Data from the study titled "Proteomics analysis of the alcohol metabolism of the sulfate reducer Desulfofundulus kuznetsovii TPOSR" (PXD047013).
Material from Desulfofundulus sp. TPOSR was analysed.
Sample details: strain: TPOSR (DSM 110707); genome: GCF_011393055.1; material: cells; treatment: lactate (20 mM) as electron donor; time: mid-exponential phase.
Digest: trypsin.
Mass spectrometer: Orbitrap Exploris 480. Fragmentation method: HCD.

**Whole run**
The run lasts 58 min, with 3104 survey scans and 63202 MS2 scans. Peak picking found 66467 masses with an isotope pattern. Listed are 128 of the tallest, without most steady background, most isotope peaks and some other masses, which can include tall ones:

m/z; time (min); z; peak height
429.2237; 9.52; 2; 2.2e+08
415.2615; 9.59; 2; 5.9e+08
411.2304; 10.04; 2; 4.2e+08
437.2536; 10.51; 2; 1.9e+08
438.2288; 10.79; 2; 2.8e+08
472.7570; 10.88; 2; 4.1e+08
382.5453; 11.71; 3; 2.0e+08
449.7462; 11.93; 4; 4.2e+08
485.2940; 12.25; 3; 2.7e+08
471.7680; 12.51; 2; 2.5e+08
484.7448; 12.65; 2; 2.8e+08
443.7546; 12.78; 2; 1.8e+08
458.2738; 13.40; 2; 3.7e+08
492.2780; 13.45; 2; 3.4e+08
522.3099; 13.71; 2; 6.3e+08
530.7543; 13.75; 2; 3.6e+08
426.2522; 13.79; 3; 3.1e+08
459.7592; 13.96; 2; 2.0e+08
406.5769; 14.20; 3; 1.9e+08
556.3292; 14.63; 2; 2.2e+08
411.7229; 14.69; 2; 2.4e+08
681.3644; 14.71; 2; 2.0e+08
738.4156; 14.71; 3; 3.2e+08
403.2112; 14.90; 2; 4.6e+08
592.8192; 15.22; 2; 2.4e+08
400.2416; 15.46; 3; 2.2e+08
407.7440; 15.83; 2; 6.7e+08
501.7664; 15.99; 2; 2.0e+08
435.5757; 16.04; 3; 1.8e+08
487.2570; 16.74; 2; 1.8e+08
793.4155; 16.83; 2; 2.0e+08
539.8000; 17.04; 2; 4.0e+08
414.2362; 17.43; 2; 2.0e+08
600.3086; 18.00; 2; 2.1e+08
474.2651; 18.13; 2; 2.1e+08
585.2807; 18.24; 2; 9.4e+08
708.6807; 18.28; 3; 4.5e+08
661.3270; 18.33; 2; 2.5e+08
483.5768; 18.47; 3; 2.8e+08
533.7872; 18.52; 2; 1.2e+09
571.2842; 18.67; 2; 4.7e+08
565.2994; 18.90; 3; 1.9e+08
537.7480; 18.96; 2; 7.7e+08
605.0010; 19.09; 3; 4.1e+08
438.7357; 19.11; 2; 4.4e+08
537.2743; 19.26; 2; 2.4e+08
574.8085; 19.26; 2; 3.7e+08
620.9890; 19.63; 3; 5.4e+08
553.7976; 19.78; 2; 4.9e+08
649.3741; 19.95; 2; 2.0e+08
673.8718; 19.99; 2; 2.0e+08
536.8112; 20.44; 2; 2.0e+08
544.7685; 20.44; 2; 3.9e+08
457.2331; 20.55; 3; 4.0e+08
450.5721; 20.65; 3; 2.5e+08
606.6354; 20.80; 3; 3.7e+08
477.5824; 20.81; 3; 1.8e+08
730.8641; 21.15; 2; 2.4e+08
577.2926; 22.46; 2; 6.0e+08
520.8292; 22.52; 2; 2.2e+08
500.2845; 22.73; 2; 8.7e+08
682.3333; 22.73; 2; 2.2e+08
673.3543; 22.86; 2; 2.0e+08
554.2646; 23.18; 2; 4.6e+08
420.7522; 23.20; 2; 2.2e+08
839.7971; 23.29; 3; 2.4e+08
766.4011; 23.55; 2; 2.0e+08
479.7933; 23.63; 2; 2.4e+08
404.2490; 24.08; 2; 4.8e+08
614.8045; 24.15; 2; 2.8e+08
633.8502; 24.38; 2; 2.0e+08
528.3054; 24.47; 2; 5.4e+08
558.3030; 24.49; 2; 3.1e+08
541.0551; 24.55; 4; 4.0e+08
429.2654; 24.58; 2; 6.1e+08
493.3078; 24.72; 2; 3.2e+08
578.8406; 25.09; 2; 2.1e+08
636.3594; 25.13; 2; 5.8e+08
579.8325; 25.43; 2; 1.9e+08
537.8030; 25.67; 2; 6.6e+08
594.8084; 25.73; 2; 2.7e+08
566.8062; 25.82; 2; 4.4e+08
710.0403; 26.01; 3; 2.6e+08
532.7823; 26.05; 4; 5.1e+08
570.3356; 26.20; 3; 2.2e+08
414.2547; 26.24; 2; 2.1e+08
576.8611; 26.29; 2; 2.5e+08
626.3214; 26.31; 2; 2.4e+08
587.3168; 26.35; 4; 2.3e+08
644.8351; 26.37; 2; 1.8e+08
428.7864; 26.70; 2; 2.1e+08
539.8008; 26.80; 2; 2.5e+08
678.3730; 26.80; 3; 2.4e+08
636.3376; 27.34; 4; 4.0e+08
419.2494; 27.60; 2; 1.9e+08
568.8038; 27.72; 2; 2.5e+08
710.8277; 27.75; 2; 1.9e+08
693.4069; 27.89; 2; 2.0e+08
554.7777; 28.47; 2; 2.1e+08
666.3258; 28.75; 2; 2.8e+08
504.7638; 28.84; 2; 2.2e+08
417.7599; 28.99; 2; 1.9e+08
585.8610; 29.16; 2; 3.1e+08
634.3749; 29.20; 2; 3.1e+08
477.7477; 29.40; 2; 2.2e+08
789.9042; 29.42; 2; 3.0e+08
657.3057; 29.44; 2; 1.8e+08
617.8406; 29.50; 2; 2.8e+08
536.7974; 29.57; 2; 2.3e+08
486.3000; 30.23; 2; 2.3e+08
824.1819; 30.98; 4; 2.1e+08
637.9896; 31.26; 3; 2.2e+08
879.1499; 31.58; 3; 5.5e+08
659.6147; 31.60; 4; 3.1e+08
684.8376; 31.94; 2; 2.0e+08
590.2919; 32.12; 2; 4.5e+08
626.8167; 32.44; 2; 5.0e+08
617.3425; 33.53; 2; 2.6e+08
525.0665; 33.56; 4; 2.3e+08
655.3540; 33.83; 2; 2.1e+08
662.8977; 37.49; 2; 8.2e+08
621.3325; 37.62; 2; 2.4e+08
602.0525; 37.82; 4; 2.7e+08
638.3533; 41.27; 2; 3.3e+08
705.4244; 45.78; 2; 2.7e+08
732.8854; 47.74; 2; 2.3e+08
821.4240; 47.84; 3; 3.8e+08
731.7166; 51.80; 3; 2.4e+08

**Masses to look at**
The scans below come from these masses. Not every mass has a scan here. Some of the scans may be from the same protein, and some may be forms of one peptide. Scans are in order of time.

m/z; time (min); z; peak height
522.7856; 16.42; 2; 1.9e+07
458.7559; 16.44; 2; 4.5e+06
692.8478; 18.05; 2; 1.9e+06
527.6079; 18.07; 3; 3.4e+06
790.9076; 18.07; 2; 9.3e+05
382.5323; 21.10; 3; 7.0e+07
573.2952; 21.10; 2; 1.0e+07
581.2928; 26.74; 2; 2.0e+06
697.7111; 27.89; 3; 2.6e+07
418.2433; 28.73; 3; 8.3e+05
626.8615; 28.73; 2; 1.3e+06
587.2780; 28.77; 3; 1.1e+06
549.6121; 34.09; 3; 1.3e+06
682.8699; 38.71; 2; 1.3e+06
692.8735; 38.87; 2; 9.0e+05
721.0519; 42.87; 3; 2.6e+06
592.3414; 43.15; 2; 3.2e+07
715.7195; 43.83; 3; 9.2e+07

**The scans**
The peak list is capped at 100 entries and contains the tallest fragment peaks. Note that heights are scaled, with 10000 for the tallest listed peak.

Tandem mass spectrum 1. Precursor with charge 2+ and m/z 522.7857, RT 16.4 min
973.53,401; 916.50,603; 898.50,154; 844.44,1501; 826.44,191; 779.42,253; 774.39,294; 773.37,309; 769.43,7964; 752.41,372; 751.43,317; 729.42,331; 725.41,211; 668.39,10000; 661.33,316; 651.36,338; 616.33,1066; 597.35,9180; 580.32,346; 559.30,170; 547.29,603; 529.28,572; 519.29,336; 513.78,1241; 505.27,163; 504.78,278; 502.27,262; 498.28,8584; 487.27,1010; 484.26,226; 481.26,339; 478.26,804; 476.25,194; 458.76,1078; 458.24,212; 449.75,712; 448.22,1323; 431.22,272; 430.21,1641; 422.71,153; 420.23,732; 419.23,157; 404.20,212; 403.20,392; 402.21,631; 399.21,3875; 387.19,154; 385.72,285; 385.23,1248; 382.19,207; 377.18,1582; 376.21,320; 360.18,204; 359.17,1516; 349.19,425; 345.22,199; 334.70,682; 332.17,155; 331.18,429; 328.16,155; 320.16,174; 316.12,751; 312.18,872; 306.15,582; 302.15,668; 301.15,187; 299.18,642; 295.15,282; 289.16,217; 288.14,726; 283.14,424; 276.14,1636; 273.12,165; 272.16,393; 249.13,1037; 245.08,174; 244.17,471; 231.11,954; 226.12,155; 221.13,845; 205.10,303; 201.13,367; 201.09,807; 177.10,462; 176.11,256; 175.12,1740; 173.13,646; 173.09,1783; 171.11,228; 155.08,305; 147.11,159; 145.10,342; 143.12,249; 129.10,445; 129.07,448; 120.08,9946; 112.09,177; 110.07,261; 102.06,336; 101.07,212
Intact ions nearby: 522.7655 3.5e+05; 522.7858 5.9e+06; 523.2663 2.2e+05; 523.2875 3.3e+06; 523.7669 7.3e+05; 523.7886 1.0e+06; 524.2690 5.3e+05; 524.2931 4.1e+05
Candidates, best first:
1) AGFTAVVSHR (prob. 0.99)
Source protein: Enolase (eno, A0A1M6C4K1, Desulfofundulus thermosubterraneus)
Assignments:
175.12 → y1
312.18 → y2
399.21 → y3
498.28 → y4
597.35 → y5
299.18 → y5++
668.39 → y6
334.70 → y6++
769.43 → y7
916.50 → y8
458.76 → y8++
973.53 → y9
487.27 → y9++
129.07 → b2
276.14 → b3
377.18 → b4
448.22 → b5
547.29 → b6
295.15 → y2-NH3
580.32 → y5-NH3
651.36 → y6-NH3
751.43 → y7-H2O
752.41 → y7-NH3
376.21 → y7-H2O++
898.50 → y8-H2O
449.75 → y8-H2O++
478.26 → y9-H2O++
359.17 → b4-H2O
430.21 → b5-H2O
529.28 → b6-H2O
101.07 → a2
349.19 → a4
420.23 → a5
519.29 → a6
513.78 → p-H2O++
143.12 → internal AV-CO
145.10 → internal TA-CO
155.08 → internal TA-H2O
171.11 → internal AV
173.09 → internal TA
177.10 → internal GF-CO
205.10 → internal GF
221.13 → internal FT-CO
231.11 → internal FT-H2O
249.13 → internal FT
272.16 → internal TAV
288.14 → internal GFT-H2O
302.15 → internal FTA-H2O
306.15 → internal GFT
320.16 → internal FTA
419.23 → internal FTAV
110.07 → immonium H
112.09 → immonium R-NH3
120.08 → immonium F

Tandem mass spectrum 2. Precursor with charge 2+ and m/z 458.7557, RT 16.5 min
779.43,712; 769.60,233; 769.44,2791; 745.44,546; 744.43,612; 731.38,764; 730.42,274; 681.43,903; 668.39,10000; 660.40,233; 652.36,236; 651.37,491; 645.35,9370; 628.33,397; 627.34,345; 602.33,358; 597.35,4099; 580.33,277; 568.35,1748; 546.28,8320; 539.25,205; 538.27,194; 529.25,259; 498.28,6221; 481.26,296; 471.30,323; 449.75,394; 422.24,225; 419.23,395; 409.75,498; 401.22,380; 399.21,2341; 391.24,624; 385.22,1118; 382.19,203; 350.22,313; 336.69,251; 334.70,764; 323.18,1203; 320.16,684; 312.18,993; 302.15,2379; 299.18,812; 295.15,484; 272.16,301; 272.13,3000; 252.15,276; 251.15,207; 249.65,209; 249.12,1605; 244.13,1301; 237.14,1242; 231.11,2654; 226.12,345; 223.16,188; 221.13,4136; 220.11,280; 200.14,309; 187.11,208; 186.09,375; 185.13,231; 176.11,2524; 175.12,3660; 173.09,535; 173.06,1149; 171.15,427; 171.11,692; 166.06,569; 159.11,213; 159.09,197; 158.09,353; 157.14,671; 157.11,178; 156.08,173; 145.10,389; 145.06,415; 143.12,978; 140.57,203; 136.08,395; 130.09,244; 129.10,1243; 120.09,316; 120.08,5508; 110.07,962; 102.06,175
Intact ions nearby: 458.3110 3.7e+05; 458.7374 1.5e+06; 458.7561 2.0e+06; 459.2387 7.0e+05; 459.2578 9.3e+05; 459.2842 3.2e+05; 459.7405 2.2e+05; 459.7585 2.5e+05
Relative to scan 1, the neutral mass is about 128.06 Da lighter. The two peak together, so the shorter may have broken off the longer in the ion source. Shared peaks include that scan's y2, y3, y4, y5, y5++, y6, y6++ and y7. Shifted by that mass: that scan's b4 to 249.12 (b2 here), b5 to 320.16 (b3 here), b6 to 419.23 (b4 here).
Candidates, best first:
1) FTAVVSHR (prob. 0.99)
Source protein: Enolase (eno, A0A1M6C4K1, Desulfofundulus thermosubterraneus)
Assignments:
175.12 → y1
312.18 → y2
399.21 → y3
498.28 → y4
249.65 → y4++
597.35 → y5
299.18 → y5++
668.39 → y6
334.70 → y6++
769.44 → y7
385.22 → y7++
249.12 → b2
320.16 → b3
419.23 → b4
157.11 → y1-H2O
158.09 → y1-NH3
295.15 → y2-NH3
580.33 → y5-NH3
651.37 → y6-NH3
231.11 → b2-H2O
302.15 → b3-H2O
401.22 → b4-H2O
221.13 → a2
391.24 → a4
449.75 → p-H2O++
143.12 → internal AV-CO
145.10 → internal TA-CO
159.11 → internal VS-CO
171.11 → internal AV
173.09 → internal TA
187.11 → internal VS
272.16 → internal TAV
110.07 → immonium H
120.08 → immonium F

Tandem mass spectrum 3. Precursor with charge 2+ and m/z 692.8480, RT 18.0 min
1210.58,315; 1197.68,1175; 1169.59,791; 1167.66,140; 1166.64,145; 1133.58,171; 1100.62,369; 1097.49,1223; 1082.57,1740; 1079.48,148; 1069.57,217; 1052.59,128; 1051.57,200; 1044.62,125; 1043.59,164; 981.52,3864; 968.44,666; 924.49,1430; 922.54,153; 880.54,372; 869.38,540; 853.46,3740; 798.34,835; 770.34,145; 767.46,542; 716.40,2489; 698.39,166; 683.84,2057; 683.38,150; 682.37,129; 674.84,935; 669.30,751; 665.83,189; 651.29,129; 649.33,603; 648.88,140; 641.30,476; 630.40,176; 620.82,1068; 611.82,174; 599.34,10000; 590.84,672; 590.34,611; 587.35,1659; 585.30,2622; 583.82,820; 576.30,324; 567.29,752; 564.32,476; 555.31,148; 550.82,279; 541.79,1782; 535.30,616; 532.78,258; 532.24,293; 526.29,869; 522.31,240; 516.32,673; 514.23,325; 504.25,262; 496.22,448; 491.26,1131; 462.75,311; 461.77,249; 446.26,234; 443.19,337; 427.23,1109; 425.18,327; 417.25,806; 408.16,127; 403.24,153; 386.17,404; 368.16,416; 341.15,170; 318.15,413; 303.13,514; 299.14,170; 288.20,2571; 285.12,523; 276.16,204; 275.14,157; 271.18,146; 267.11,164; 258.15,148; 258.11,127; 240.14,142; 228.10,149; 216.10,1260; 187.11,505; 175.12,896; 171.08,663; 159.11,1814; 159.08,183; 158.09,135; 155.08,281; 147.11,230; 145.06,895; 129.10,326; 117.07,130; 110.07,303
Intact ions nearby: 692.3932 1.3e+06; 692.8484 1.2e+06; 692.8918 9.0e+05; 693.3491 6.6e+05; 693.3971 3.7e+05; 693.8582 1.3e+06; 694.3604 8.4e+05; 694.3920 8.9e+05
Candidates, best first:
1) SGASTGAHEAVELR (prob. 0.99)
Source protein: Enolase (eno, A0A1M6C4K1, Desulfofundulus thermosubterraneus)
Assignments:
175.12 → y1
288.20 → y2
417.25 → y3
516.32 → y4
587.35 → y5
716.40 → y6
853.46 → y7
427.23 → y7++
924.49 → y8
462.75 → y8++
981.52 → y9
491.26 → y9++
1082.57 → y10
541.79 → y10++
1169.59 → y11
585.30 → y11++
620.82 → y12++
649.33 → y13++
145.06 → b2
216.10 → b3
303.13 → b4
532.24 → b7
669.30 → b8
798.34 → b9
869.38 → b10
968.44 → b11
1097.49 → b12
1210.58 → b13
158.09 → y1-NH3
271.18 → y2-NH3
698.39 → y6-H2O
532.78 → y10-H2O++
576.30 → y11-H2O++
611.82 → y12-H2O++
285.12 → b4-H2O
386.17 → b5-H2O
443.19 → b6-H2O
514.23 → b7-H2O
651.29 → b8-H2O
1079.48 → b12-H2O
117.07 → a2
275.14 → a4
504.25 → a7
641.30 → a8
770.34 → a9
683.84 → p-H2O++
159.08 → internal AS
267.11 → internal HE
110.07 → immonium H

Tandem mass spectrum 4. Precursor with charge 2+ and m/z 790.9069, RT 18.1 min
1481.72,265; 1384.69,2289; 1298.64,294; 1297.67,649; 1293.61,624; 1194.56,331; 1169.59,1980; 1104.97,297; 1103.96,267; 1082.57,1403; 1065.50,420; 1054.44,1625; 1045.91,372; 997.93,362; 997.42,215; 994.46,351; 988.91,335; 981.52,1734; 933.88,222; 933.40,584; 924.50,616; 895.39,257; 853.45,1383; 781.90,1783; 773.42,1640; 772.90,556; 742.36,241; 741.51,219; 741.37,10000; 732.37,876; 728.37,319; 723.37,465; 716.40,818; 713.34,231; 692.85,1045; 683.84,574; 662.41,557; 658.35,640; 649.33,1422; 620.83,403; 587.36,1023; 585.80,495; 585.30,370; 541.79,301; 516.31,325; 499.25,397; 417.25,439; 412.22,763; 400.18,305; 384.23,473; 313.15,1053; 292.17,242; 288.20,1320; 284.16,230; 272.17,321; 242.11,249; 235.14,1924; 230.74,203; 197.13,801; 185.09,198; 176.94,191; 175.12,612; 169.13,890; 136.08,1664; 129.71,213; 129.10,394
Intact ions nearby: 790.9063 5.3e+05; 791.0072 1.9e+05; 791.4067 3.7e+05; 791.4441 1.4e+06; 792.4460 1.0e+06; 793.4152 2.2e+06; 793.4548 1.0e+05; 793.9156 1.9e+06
Against scan 3, the neutral mass is about 196.12 Da heavier. The two peak together, so the shorter may have broken off the longer in the ion source. The peaks in common include scan 3's y8, y9, y10, y10++, y11, y11++, y12++ and y13++. Shifted by that mass: that scan's b3 to 412.22 (b5 here), b4 to 499.25 (b6 here), b7 to 728.37 (b9 here), b9 to 994.46 (b11 here), b10 to 1065.50 (b12 here).
Candidates, best first:
1) VPSGASTGAHEAVELR (prob. 0.99)
Source protein: Enolase (eno, A0A1M6C4K1, Desulfofundulus thermosubterraneus)
Assignments:
175.12 → y1
288.20 → y2
417.25 → y3
516.31 → y4
587.36 → y5
716.40 → y6
853.45 → y7
924.50 → y8
981.52 → y9
1082.57 → y10
541.79 → y10++
1169.59 → y11
585.30 → y11++
620.83 → y12++
1297.67 → y13
649.33 → y13++
1384.69 → y14
692.85 → y14++
1481.72 → y15
741.37 → y15++
197.13 → b2
284.16 → b3
412.22 → b5
499.25 → b6
728.37 → b9
994.46 → b11
1065.50 → b12
1293.61 → b14
683.84 → y14-H2O++
732.37 → y15-H2O++
169.13 → a2
384.23 → a5
781.90 → p-H2O++
185.09 → internal PS
242.11 → internal PSG
313.15 → internal PSGA
400.18 → internal PSGAS
585.80 → y11++ isotope

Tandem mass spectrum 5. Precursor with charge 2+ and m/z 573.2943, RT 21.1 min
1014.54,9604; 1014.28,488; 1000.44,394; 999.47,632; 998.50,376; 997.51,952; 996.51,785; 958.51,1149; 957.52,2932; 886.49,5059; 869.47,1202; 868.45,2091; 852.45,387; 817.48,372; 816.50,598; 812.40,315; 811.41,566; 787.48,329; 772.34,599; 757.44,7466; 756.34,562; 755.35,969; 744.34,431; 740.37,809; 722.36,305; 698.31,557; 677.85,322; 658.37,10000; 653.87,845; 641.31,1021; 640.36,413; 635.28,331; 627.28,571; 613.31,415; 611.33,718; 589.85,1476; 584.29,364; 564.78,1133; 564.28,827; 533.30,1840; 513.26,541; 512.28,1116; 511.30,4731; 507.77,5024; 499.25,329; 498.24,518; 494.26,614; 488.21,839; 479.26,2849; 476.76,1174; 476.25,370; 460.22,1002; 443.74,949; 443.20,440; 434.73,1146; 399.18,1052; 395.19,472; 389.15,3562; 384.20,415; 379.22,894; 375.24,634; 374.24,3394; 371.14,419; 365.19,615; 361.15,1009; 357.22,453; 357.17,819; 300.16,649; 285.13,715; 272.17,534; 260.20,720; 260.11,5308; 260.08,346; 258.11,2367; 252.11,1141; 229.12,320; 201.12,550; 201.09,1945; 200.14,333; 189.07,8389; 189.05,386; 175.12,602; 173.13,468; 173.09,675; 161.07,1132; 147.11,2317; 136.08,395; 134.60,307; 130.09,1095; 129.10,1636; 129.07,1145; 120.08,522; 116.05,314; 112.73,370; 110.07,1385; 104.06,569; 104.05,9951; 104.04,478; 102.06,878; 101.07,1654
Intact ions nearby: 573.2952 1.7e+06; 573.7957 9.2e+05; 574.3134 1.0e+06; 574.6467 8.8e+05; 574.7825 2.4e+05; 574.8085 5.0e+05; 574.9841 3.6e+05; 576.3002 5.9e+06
Candidates, best first:
1) MGAEVFHNLK (prob. 0.99)
Source protein: Enolase (eno, A0A1M6C4K1, Desulfofundulus thermosubterraneus)
Assignments:
147.11 → y1
260.20 → y2
374.24 → y3
511.30 → y4
658.37 → y5
757.44 → y6
379.22 → y6++
886.49 → y7
443.74 → y7++
957.52 → y8
479.26 → y8++
1014.54 → y9
507.77 → y9++
189.07 → b2
260.11 → b3
389.15 → b4
635.28 → b6
772.34 → b7
999.47 → b9
129.10 → y1-H2O
130.09 → y1-NH3
434.73 → y7-H2O++
997.51 → y9-NH3
371.14 → b4-H2O
161.07 → a2
361.15 → a4
564.28 → p-H2O++
564.78 → p-NH3++
101.07 → internal GA-CO
129.07 → internal GA
173.09 → internal AE-CO
201.09 → internal AE
201.12 → internal EV-CO
229.12 → internal EV
252.11 → internal HN
258.11 → internal GAE
285.13 → internal FH
300.16 → internal AEV
365.19 → internal HNL
384.20 → internal VFH
399.18 → internal FHN
102.06 → immonium E
104.05 → immonium M
110.07 → immonium H
120.08 → immonium F

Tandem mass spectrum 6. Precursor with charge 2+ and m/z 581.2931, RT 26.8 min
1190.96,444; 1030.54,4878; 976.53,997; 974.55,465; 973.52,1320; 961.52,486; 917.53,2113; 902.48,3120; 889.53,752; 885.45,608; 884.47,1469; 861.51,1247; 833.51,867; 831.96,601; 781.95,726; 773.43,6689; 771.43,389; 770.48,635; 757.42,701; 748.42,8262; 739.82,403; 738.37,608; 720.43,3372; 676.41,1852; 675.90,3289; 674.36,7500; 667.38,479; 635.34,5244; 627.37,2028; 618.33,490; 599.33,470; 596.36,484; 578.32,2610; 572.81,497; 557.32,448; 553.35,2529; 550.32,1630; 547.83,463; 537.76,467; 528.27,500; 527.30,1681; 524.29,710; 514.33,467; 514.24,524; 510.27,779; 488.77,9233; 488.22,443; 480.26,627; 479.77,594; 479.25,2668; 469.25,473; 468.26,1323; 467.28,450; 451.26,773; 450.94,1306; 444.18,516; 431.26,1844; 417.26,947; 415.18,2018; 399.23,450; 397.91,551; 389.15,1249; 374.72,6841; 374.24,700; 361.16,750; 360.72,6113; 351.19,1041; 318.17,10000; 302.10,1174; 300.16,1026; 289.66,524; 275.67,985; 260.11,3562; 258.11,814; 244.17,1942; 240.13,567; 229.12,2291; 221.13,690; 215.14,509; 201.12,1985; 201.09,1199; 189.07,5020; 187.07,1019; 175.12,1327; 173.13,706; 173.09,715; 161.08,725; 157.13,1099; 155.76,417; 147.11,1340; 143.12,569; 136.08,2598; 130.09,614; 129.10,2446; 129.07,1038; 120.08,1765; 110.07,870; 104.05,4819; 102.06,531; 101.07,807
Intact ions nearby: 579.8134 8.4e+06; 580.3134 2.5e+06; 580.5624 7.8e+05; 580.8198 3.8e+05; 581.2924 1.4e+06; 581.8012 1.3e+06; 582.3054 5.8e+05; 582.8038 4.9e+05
Against scan 5, the neutral mass is about 16.00 Da heavier. Shared peaks include scan 5's b2, b3, b4, y1 and y3. Moved by the same mass: that scan's y4 to 527.30, y5 to 674.36, y6 to 773.43, y7 to 902.48, y8 to 973.52.
Candidates, best first:
1) MGAEVFH[Oxidation]NLK (prob. 0.90)
Source protein: Enolase (eno, A0A1M6C4K1, Desulfofundulus thermosubterraneus)
Assignments:
147.11 → y1
374.24 → y3
527.30 → y4
674.36 → y5
773.43 → y6
902.48 → y7
973.52 → y8
1030.54 → y9
189.07 → b2
260.11 → b3
389.15 → b4
488.22 → b5
129.10 → y1-H2O
130.09 → y1-NH3
510.27 → y4-NH3
884.47 → y7-H2O
885.45 → y7-NH3
161.08 → a2
361.16 → a4
258.11 → internal GAE
300.16 → internal AEV
514.24 → internal VFH[Oxidation]N
102.06 → immonium E
104.05 → immonium M
110.07 → immonium H
120.08 → immonium F

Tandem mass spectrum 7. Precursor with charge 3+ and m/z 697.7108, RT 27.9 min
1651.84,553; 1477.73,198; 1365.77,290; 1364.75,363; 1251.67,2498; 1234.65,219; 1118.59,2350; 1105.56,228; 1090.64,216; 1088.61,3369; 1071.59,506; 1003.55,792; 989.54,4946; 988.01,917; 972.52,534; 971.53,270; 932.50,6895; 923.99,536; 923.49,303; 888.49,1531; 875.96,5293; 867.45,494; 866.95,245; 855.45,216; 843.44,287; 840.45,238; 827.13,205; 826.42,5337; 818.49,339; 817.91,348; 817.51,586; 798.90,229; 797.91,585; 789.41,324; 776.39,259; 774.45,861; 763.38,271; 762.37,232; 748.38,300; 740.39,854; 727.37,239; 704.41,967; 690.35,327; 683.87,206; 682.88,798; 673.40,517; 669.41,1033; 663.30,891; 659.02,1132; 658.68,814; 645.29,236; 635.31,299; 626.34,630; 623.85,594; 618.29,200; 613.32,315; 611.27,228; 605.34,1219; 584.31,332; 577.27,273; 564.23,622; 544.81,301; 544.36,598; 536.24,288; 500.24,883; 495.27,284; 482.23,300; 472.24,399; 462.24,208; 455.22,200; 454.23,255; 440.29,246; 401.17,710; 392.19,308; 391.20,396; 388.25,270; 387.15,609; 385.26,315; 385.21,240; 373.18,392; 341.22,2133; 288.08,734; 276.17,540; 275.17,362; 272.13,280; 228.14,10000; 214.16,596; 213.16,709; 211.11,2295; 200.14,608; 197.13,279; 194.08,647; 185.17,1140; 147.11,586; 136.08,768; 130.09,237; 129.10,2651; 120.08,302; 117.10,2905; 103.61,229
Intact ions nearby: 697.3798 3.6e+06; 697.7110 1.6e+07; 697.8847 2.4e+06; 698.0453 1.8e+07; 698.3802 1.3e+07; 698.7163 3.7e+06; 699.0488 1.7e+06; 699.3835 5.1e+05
Candidates, best first:
1) VQIVGDDLYVTNTERLQK (prob. 0.99)
Source protein: Enolase (eno, A0A1M6C4K1, Desulfofundulus thermosubterraneus)
Assignments:
147.11 → y1
275.17 → y2
388.25 → y3
544.36 → y4
673.40 → y5
774.45 → y6
888.49 → y7
989.54 → y8
495.27 → y8++
1088.61 → y9
544.81 → y9++
1251.67 → y10
626.34 → y10++
1364.75 → y11
682.88 → y11++
740.39 → y12++
797.91 → y13++
1651.84 → y14
826.42 → y14++
875.96 → y15++
932.50 → y16++
228.14 → b2
341.22 → b3
440.29 → b4
727.37 → b7
840.45 → b8
129.10 → y1-H2O
130.09 → y1-NH3
971.53 → y8-H2O
972.52 → y8-NH3
1071.59 → y9-NH3
1234.65 → y10-NH3
817.91 → y14-NH3++
866.95 → y15-H2O++
867.45 → y15-NH3++
923.49 → y16-H2O++
923.99 → y16-NH3++
988.01 → y17-NH3++
211.11 → b2-NH3
843.44 → b15-H2O++
200.14 → a2
185.17 → internal IV-CO
213.16 → internal IV
272.13 → internal VGD
288.08 → internal GDD
387.15 → internal VGDD
392.19 → internal DLY
401.17 → internal GDDL
136.08 → immonium Y

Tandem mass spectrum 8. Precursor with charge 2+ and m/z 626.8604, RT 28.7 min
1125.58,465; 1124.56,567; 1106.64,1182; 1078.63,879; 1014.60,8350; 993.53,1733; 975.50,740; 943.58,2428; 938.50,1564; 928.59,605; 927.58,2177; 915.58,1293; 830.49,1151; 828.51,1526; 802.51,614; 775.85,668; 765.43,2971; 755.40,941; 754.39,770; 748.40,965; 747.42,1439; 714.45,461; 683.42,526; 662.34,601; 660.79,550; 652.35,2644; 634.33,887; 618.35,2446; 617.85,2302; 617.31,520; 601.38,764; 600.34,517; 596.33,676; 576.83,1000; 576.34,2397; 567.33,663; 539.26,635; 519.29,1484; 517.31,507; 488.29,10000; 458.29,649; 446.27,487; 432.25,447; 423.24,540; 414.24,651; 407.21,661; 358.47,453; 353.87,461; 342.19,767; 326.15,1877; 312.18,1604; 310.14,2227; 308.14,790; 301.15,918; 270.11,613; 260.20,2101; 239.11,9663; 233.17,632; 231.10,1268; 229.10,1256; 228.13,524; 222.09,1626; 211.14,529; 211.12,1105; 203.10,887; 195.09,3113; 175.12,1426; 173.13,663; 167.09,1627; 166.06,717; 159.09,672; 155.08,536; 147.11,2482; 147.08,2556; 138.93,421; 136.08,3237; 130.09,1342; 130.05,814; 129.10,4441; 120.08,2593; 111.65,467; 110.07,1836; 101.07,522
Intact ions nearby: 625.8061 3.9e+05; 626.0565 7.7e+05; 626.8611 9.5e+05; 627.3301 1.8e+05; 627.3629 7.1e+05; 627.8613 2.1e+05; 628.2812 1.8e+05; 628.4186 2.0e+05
Candidates, best first:
1) THSVNLLPMIK (prob. 0.99)
Source protein: tRNA threonylcarbamoyladenosine biosynthesis protein TsaB (SAMN02745219_02652, A0A1M6JM51, Desulfofundulus thermosubterraneus)
Assignments:
147.11 → y1
260.20 → y2
488.29 → y4
601.38 → y5
714.45 → y6
828.51 → y7
927.58 → y8
1014.60 → y9
576.34 → y10++
239.11 → b2
326.15 → b3
539.26 → b5
652.35 → b6
765.43 → b7
993.53 → b9
129.10 → y1-H2O
130.09 → y1-NH3
567.33 → y10-H2O++
308.14 → b3-H2O
407.21 → b4-H2O
634.33 → b6-H2O
747.42 → b7-H2O
748.40 → b7-NH3
423.24 → b8-NH3++
975.50 → b9-H2O
211.12 → a2
617.85 → p-H2O++
618.35 → p-NH3++
211.14 → internal LP
228.13 → internal NL
229.10 → internal PM
301.15 → internal SVN
342.19 → internal LPM
414.24 → internal SVNL
110.07 → immonium H

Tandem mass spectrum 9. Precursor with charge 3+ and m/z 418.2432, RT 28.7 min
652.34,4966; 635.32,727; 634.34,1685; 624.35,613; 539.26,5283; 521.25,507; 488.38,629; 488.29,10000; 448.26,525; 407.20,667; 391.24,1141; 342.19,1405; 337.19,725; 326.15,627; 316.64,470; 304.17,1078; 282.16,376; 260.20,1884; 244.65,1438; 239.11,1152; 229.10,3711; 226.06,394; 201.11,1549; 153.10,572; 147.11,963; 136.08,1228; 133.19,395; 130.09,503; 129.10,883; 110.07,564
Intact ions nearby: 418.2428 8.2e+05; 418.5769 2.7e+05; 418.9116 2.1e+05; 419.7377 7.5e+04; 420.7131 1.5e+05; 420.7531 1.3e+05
The same neutral mass as scan 8, at another charge and at about the same time. Shared peaks include scan 8's b2, b3, b5, b6, y1, y2 and y4.
Candidates, best first:
1) THSVNLLPMIK (prob. 0.99)
Source protein: tRNA threonylcarbamoyladenosine biosynthesis protein TsaB (SAMN02745219_02652, A0A1M6JM51, Desulfofundulus thermosubterraneus)
Assignments:
147.11 → y1
260.20 → y2
391.24 → y3
488.29 → y4
244.65 → y4++
239.11 → b2
326.15 → b3
539.26 → b5
652.34 → b6
129.10 → y1-H2O
130.09 → y1-NH3
407.20 → b4-H2O
521.25 → b5-H2O
634.34 → b6-H2O
635.32 → b6-NH3
624.35 → a6
201.11 → internal PM-CO
229.10 → internal PM
342.19 → internal LPM
110.07 → immonium H

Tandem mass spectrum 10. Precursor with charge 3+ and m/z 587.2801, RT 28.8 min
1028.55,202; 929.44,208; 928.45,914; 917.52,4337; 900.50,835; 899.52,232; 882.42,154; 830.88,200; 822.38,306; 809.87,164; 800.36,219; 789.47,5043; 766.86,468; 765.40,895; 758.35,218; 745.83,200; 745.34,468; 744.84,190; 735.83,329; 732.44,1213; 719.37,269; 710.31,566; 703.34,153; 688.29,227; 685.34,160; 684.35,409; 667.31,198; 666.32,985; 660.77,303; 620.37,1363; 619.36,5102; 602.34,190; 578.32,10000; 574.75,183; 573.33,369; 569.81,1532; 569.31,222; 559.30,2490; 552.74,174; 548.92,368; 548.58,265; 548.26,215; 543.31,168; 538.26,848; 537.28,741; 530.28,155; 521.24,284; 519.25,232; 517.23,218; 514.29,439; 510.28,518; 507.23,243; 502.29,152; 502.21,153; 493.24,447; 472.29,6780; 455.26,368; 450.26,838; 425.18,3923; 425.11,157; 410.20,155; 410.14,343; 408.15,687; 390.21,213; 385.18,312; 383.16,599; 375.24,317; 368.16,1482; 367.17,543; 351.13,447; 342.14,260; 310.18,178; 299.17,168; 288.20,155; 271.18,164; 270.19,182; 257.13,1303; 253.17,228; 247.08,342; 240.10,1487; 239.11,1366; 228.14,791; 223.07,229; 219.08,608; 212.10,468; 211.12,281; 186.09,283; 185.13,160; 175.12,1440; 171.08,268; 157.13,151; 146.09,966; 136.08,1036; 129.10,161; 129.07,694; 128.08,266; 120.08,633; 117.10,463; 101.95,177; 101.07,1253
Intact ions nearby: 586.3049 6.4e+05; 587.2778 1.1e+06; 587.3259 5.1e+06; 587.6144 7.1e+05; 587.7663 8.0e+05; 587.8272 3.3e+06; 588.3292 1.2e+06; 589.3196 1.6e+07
Candidates, best first:
1) VQIVGDDLYVTNTER with a calcium ion in place of two protons (+37.947 Da) (unlocalised) (prob. 0.40)
Source protein: Enolase (eno, A0A1M6C4K1, Desulfofundulus thermosubterraneus), if the peptide is right
Assignments:
175.12 → y1
519.25 → y4
719.37 → y6
882.42 → y7
574.75 → y9++
660.77 → y11++
710.31 → y12++
766.86 → y13++
830.88 → y14++
228.14 → b2
758.35 → y13-NH3++
822.38 → y14-NH3++
101.07 → immonium Q
136.08 → immonium Y

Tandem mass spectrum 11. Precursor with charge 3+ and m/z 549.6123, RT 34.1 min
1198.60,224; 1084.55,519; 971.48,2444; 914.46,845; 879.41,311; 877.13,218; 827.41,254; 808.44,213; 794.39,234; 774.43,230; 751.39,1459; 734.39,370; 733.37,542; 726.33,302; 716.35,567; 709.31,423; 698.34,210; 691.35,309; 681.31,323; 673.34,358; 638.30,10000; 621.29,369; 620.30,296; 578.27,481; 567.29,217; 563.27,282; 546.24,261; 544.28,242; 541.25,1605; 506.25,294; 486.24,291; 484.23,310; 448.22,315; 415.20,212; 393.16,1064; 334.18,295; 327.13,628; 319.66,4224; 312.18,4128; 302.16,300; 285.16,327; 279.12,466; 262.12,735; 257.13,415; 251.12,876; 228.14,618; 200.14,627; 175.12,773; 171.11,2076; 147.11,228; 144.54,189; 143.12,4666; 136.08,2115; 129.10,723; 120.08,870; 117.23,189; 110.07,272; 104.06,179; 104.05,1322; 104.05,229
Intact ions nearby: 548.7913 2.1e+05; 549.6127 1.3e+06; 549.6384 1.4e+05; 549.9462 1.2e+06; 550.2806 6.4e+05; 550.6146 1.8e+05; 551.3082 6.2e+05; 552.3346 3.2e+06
Candidates, best first:
1) AVMFNLGYLPGGDHR (prob. 0.99)
Source protein: Methyltransferase domain-containing protein (GFC01_07340, A0A6N7IPV1, Desulfofundulus thermobenzoicus)
Assignments:
175.12 → y1
312.18 → y2
484.23 → y4
541.25 → y5
638.30 → y6
319.66 → y6++
751.39 → y7
914.46 → y8
971.48 → y9
486.24 → y9++
1084.55 → y10
1198.60 → y11
673.34 → y12++
171.11 → b2
302.16 → b3
563.27 → b5
733.37 → b7
262.12 → y5-H2O++
620.30 → y6-H2O
621.29 → y6-NH3
546.24 → b5-NH3
716.35 → b7-NH3
879.41 → b8-NH3
143.12 → a2
200.14 → internal NL-CO
228.14 → internal NL
251.12 → internal MF-CO
279.12 → internal MF
285.16 → internal NLG
327.13 → internal PGGD
334.18 → internal LGY
393.16 → internal MFN
448.22 → internal NLGY
506.25 → internal MFNL
104.05 → immonium M
110.07 → immonium H
120.08 → immonium F
136.08 → immonium Y

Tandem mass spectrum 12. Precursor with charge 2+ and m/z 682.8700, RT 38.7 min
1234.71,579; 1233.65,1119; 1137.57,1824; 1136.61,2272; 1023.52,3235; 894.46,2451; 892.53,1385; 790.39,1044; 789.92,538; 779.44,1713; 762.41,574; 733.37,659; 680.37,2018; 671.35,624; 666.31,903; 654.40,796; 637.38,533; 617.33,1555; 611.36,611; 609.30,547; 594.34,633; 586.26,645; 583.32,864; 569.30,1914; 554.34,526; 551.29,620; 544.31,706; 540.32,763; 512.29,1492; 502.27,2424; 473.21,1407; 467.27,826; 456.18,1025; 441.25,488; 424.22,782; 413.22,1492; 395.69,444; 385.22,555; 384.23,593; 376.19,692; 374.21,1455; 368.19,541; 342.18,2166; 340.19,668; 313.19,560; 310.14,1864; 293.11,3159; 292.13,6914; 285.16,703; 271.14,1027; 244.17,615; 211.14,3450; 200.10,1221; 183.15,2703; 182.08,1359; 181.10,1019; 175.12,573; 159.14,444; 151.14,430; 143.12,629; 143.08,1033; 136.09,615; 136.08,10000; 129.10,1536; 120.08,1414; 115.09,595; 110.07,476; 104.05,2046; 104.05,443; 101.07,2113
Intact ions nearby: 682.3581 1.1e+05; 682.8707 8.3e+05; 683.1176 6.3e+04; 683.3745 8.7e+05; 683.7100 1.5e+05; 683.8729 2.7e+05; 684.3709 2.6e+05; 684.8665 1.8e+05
Candidates, best first:
1) AAAQAVGLPLYQY (prob. 0.98)
Source protein: Enolase (eno, A0A1M6C4K1, Desulfofundulus thermosubterraneus)
Assignments:
182.08 → y1
310.14 → y2
473.21 → y3
143.08 → b2
342.18 → b4
413.22 → b5
512.29 → b6
569.30 → b7
779.44 → b9
892.53 → b10
292.13 → y2-H2O
293.11 → y2-NH3
456.18 → y3-NH3
666.31 → y5-NH3
551.29 → b7-H2O
762.41 → b9-NH3
115.09 → a2
385.22 → a5
271.14 → internal AAQ
374.21 → internal PLY
502.27 → internal PLYQ
101.07 → immonium Q
136.08 → immonium Y

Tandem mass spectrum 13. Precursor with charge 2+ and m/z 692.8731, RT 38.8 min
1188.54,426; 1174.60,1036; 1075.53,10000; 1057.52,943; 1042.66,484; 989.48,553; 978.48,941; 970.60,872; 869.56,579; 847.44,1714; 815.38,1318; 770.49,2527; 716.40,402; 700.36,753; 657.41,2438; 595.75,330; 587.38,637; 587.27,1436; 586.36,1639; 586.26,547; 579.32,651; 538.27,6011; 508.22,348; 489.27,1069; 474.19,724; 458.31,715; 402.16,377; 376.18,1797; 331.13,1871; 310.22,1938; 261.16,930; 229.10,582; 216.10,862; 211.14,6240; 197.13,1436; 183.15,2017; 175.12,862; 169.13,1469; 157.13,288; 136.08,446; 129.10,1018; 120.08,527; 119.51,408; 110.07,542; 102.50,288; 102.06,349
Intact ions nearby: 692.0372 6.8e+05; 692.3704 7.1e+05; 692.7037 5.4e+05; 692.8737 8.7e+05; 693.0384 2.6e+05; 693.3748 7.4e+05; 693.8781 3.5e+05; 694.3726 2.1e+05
Candidates, best first:
1) LPVPMMNILN[Deamidated]GGK (prob. 0.99)
Source protein: Enolase (eno, A0A1M6C4K1, Desulfofundulus thermosubterraneus)
Assignments:
261.16 → y3
376.18 → y4
489.27 → y5
716.40 → y7
847.44 → y8
978.48 → y9
1075.53 → y10
538.27 → y10++
1174.60 → y11
211.14 → b2
310.22 → b3
129.10 → y1-H2O
183.15 → a2
169.13 → internal PV-CO
197.13 → internal PV
229.10 → internal PM
474.19 → internal PMMN
587.27 → internal PMMNI
700.36 → internal PMMNIL

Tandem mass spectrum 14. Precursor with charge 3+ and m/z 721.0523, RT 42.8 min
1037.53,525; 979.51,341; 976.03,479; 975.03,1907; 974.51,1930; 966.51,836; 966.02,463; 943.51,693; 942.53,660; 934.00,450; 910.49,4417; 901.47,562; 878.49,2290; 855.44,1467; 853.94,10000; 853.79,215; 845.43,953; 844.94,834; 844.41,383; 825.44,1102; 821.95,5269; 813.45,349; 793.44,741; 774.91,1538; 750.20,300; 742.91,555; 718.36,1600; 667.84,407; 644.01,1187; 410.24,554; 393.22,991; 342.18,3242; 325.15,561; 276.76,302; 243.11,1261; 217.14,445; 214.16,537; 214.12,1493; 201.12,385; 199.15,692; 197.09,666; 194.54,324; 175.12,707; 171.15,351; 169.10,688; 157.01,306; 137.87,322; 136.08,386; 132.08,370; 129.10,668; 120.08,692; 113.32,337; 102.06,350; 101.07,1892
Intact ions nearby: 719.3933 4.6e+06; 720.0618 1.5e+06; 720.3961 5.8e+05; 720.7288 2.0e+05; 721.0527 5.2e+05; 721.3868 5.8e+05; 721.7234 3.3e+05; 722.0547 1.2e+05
Candidates, best first:
1) VNQIGTLTETLEAID[Methyl]M[Oxidation]ARR (prob. 0.25)
2) VNQIGTLTETLEAIDM[Oxidation]AR[Methyl]R (prob. 0.10)
Source protein: Enolase (eno, A0A1M6C4K1, Desulfofundulus thermosubterraneus), if the peptide is right
Assignments, taking the likeliest candidate:
175.12 → y1
667.84 → y11++
718.36 → y12++
774.91 → y13++
825.44 → y14++
853.94 → y15++
910.49 → y16++
974.51 → y17++
214.12 → b2
342.18 → b3
845.43 → y7-NH3
742.91 → y13-CH4SO++
793.44 → y14-CH4SO++
821.95 → y15-CH4SO++
844.94 → y15-H2O++
878.49 → y16-CH4SO++
901.47 → y16-H2O++
966.02 → y17-NH3++
197.09 → b2-NH3
325.15 → b3-NH3
243.11 → internal NQ
101.07 → immonium Q
102.06 → immonium E
966.51 → y17-NH3++ isotope

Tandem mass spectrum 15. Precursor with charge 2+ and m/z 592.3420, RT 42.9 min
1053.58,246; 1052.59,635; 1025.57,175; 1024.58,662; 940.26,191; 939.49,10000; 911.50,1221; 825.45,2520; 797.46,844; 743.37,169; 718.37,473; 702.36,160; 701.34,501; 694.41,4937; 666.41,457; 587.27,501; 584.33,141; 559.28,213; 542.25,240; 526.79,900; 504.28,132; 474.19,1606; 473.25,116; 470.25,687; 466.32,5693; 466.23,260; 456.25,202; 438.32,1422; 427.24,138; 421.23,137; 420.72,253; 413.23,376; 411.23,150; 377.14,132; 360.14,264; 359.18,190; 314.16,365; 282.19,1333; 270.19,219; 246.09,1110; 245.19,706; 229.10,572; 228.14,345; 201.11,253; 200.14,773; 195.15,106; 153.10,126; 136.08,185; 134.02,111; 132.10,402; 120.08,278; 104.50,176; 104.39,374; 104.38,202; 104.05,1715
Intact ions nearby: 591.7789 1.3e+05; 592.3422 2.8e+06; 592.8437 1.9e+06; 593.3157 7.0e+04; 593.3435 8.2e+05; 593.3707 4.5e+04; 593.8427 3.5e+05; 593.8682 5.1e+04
Candidates, best first:
1) RLPVPMMNIL (prob. 0.99)
Source protein: Enolase (eno, A0A1M6C4K1, Desulfofundulus thermosubterraneus)
Assignments:
132.10 → y1
245.19 → y2
718.37 → y6
270.19 → b2
466.32 → b4
282.19 → b5++
694.41 → b6
825.45 → b7
413.23 → b7++
939.49 → b8
470.25 → b8++
1052.59 → b9
526.79 → b9++
473.25 → y4-NH3
701.34 → y6-NH3
438.32 → a4
666.41 → a6
797.46 → a7
911.50 → a8
1024.58 → a9
200.14 → internal NI-CO
201.11 → internal PM-CO
228.14 → internal NI
229.10 → internal PM
246.09 → internal MN
359.18 → internal MNI
360.14 → internal PMM
474.19 → internal PMMN
587.27 → internal PMMNI
104.05 → immonium M

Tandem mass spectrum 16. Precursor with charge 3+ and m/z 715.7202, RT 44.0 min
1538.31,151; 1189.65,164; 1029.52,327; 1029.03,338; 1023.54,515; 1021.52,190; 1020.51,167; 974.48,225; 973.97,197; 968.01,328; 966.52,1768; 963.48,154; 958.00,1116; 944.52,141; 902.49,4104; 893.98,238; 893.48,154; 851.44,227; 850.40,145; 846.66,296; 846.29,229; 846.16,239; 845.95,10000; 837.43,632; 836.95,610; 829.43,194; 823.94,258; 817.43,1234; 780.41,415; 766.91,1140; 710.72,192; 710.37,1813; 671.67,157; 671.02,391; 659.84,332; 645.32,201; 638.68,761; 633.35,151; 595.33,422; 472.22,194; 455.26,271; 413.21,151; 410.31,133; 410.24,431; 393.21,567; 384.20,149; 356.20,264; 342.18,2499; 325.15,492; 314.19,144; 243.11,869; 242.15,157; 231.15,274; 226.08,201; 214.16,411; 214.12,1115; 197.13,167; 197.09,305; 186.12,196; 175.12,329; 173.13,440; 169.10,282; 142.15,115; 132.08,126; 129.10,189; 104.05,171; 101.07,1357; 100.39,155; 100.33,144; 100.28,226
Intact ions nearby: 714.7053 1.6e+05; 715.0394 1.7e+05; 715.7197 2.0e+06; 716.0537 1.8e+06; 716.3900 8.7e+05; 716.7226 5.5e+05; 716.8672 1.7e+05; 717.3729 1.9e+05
Candidates, best first:
1) VNQIGTLTETLEAID[Methyl]MARR (prob. 0.65)
2) VNQIGTLTETLEAIDMAR[Methyl]R (prob. 0.20)
Source protein: Enolase (eno, A0A1M6C4K1, Desulfofundulus thermosubterraneus)
Assignments, taking the likeliest candidate:
175.12 → y1
1189.65 → y10
595.33 → y10++
659.84 → y11++
710.37 → y12++
766.91 → y13++
817.43 → y14++
845.95 → y15++
902.49 → y16++
966.52 → y17++
1023.54 → y18++
214.12 → b2
342.18 → b3
455.26 → b4
645.32 → y5-NH3
829.43 → y7-NH3
836.95 → y15-H2O++
837.43 → y15-NH3++
893.48 → y16-H2O++
893.98 → y16-NH3++
958.00 → y17-NH3++
197.09 → b2-NH3
325.15 → b3-NH3
186.12 → a2
314.19 → a3
214.16 → internal QI-CO
242.15 → internal QI
243.11 → internal NQ
356.20 → internal NQI
413.21 → internal NQIG
101.07 → immonium Q
104.05 → immonium M

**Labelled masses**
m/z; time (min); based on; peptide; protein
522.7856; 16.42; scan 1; AGFTAVVSHR; eno
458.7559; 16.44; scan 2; FTAVVSHR; eno
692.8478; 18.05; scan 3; SGASTGAHEAVELR; eno
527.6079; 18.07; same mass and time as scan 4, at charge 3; VPSGASTGAHEAVELR; eno
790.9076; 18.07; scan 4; VPSGASTGAHEAVELR; eno
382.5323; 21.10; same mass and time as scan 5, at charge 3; MGAEVFHNLK; eno
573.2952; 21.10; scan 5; MGAEVFHNLK; eno
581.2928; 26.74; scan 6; MGAEVFH[Oxidation]NLK; eno
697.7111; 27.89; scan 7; VQIVGDDLYVTNTERLQK; eno
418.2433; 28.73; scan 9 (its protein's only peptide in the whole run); THSVNLLPMIK; tRNA threonylcarbamoyladenosine biosynthesis protein TsaB (A0A1M6JM51) (rests on one peptide)
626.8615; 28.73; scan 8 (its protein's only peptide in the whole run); THSVNLLPMIK; tRNA threonylcarbamoyladenosine biosynthesis protein TsaB (A0A1M6JM51) (rests on one peptide)
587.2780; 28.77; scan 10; VQIVGDDLYVTNTER + a calcium ion in place of two protons (+37.947 Da) (site open) (only a guess); eno, if the peptide is right
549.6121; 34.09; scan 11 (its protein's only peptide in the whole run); AVMFNLGYLPGGDHR; Methyltransferase domain-containing protein (A0A6N7IPV1) (rests on one peptide)
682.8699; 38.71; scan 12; AAAQAVGLPLYQY; eno
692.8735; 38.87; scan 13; LPVPMMNILN[Deamidated]GGK; eno
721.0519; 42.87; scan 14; VNQIGTLTETLEAID[Methyl]M[Oxidation]ARR (only a guess); eno, if the peptide is right
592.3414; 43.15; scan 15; RLPVPMMNIL; eno
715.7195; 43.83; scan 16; VNQIGTLTETLEAID[Methyl]MARR (site uncertain); eno

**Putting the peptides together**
- Scans 1, 2, 3, 4, 5, 6, 7, 12, 13, 15 and 16: 10 peptides of Enolase (eno, A0A1M6C4K1, Desulfofundulus thermosubterraneus). These scans cover residues 38-53, 122-134, 142-155, 182-191, 306-323 and 337-365 of its 433 residues. Scans 10 and 14 may belong here too.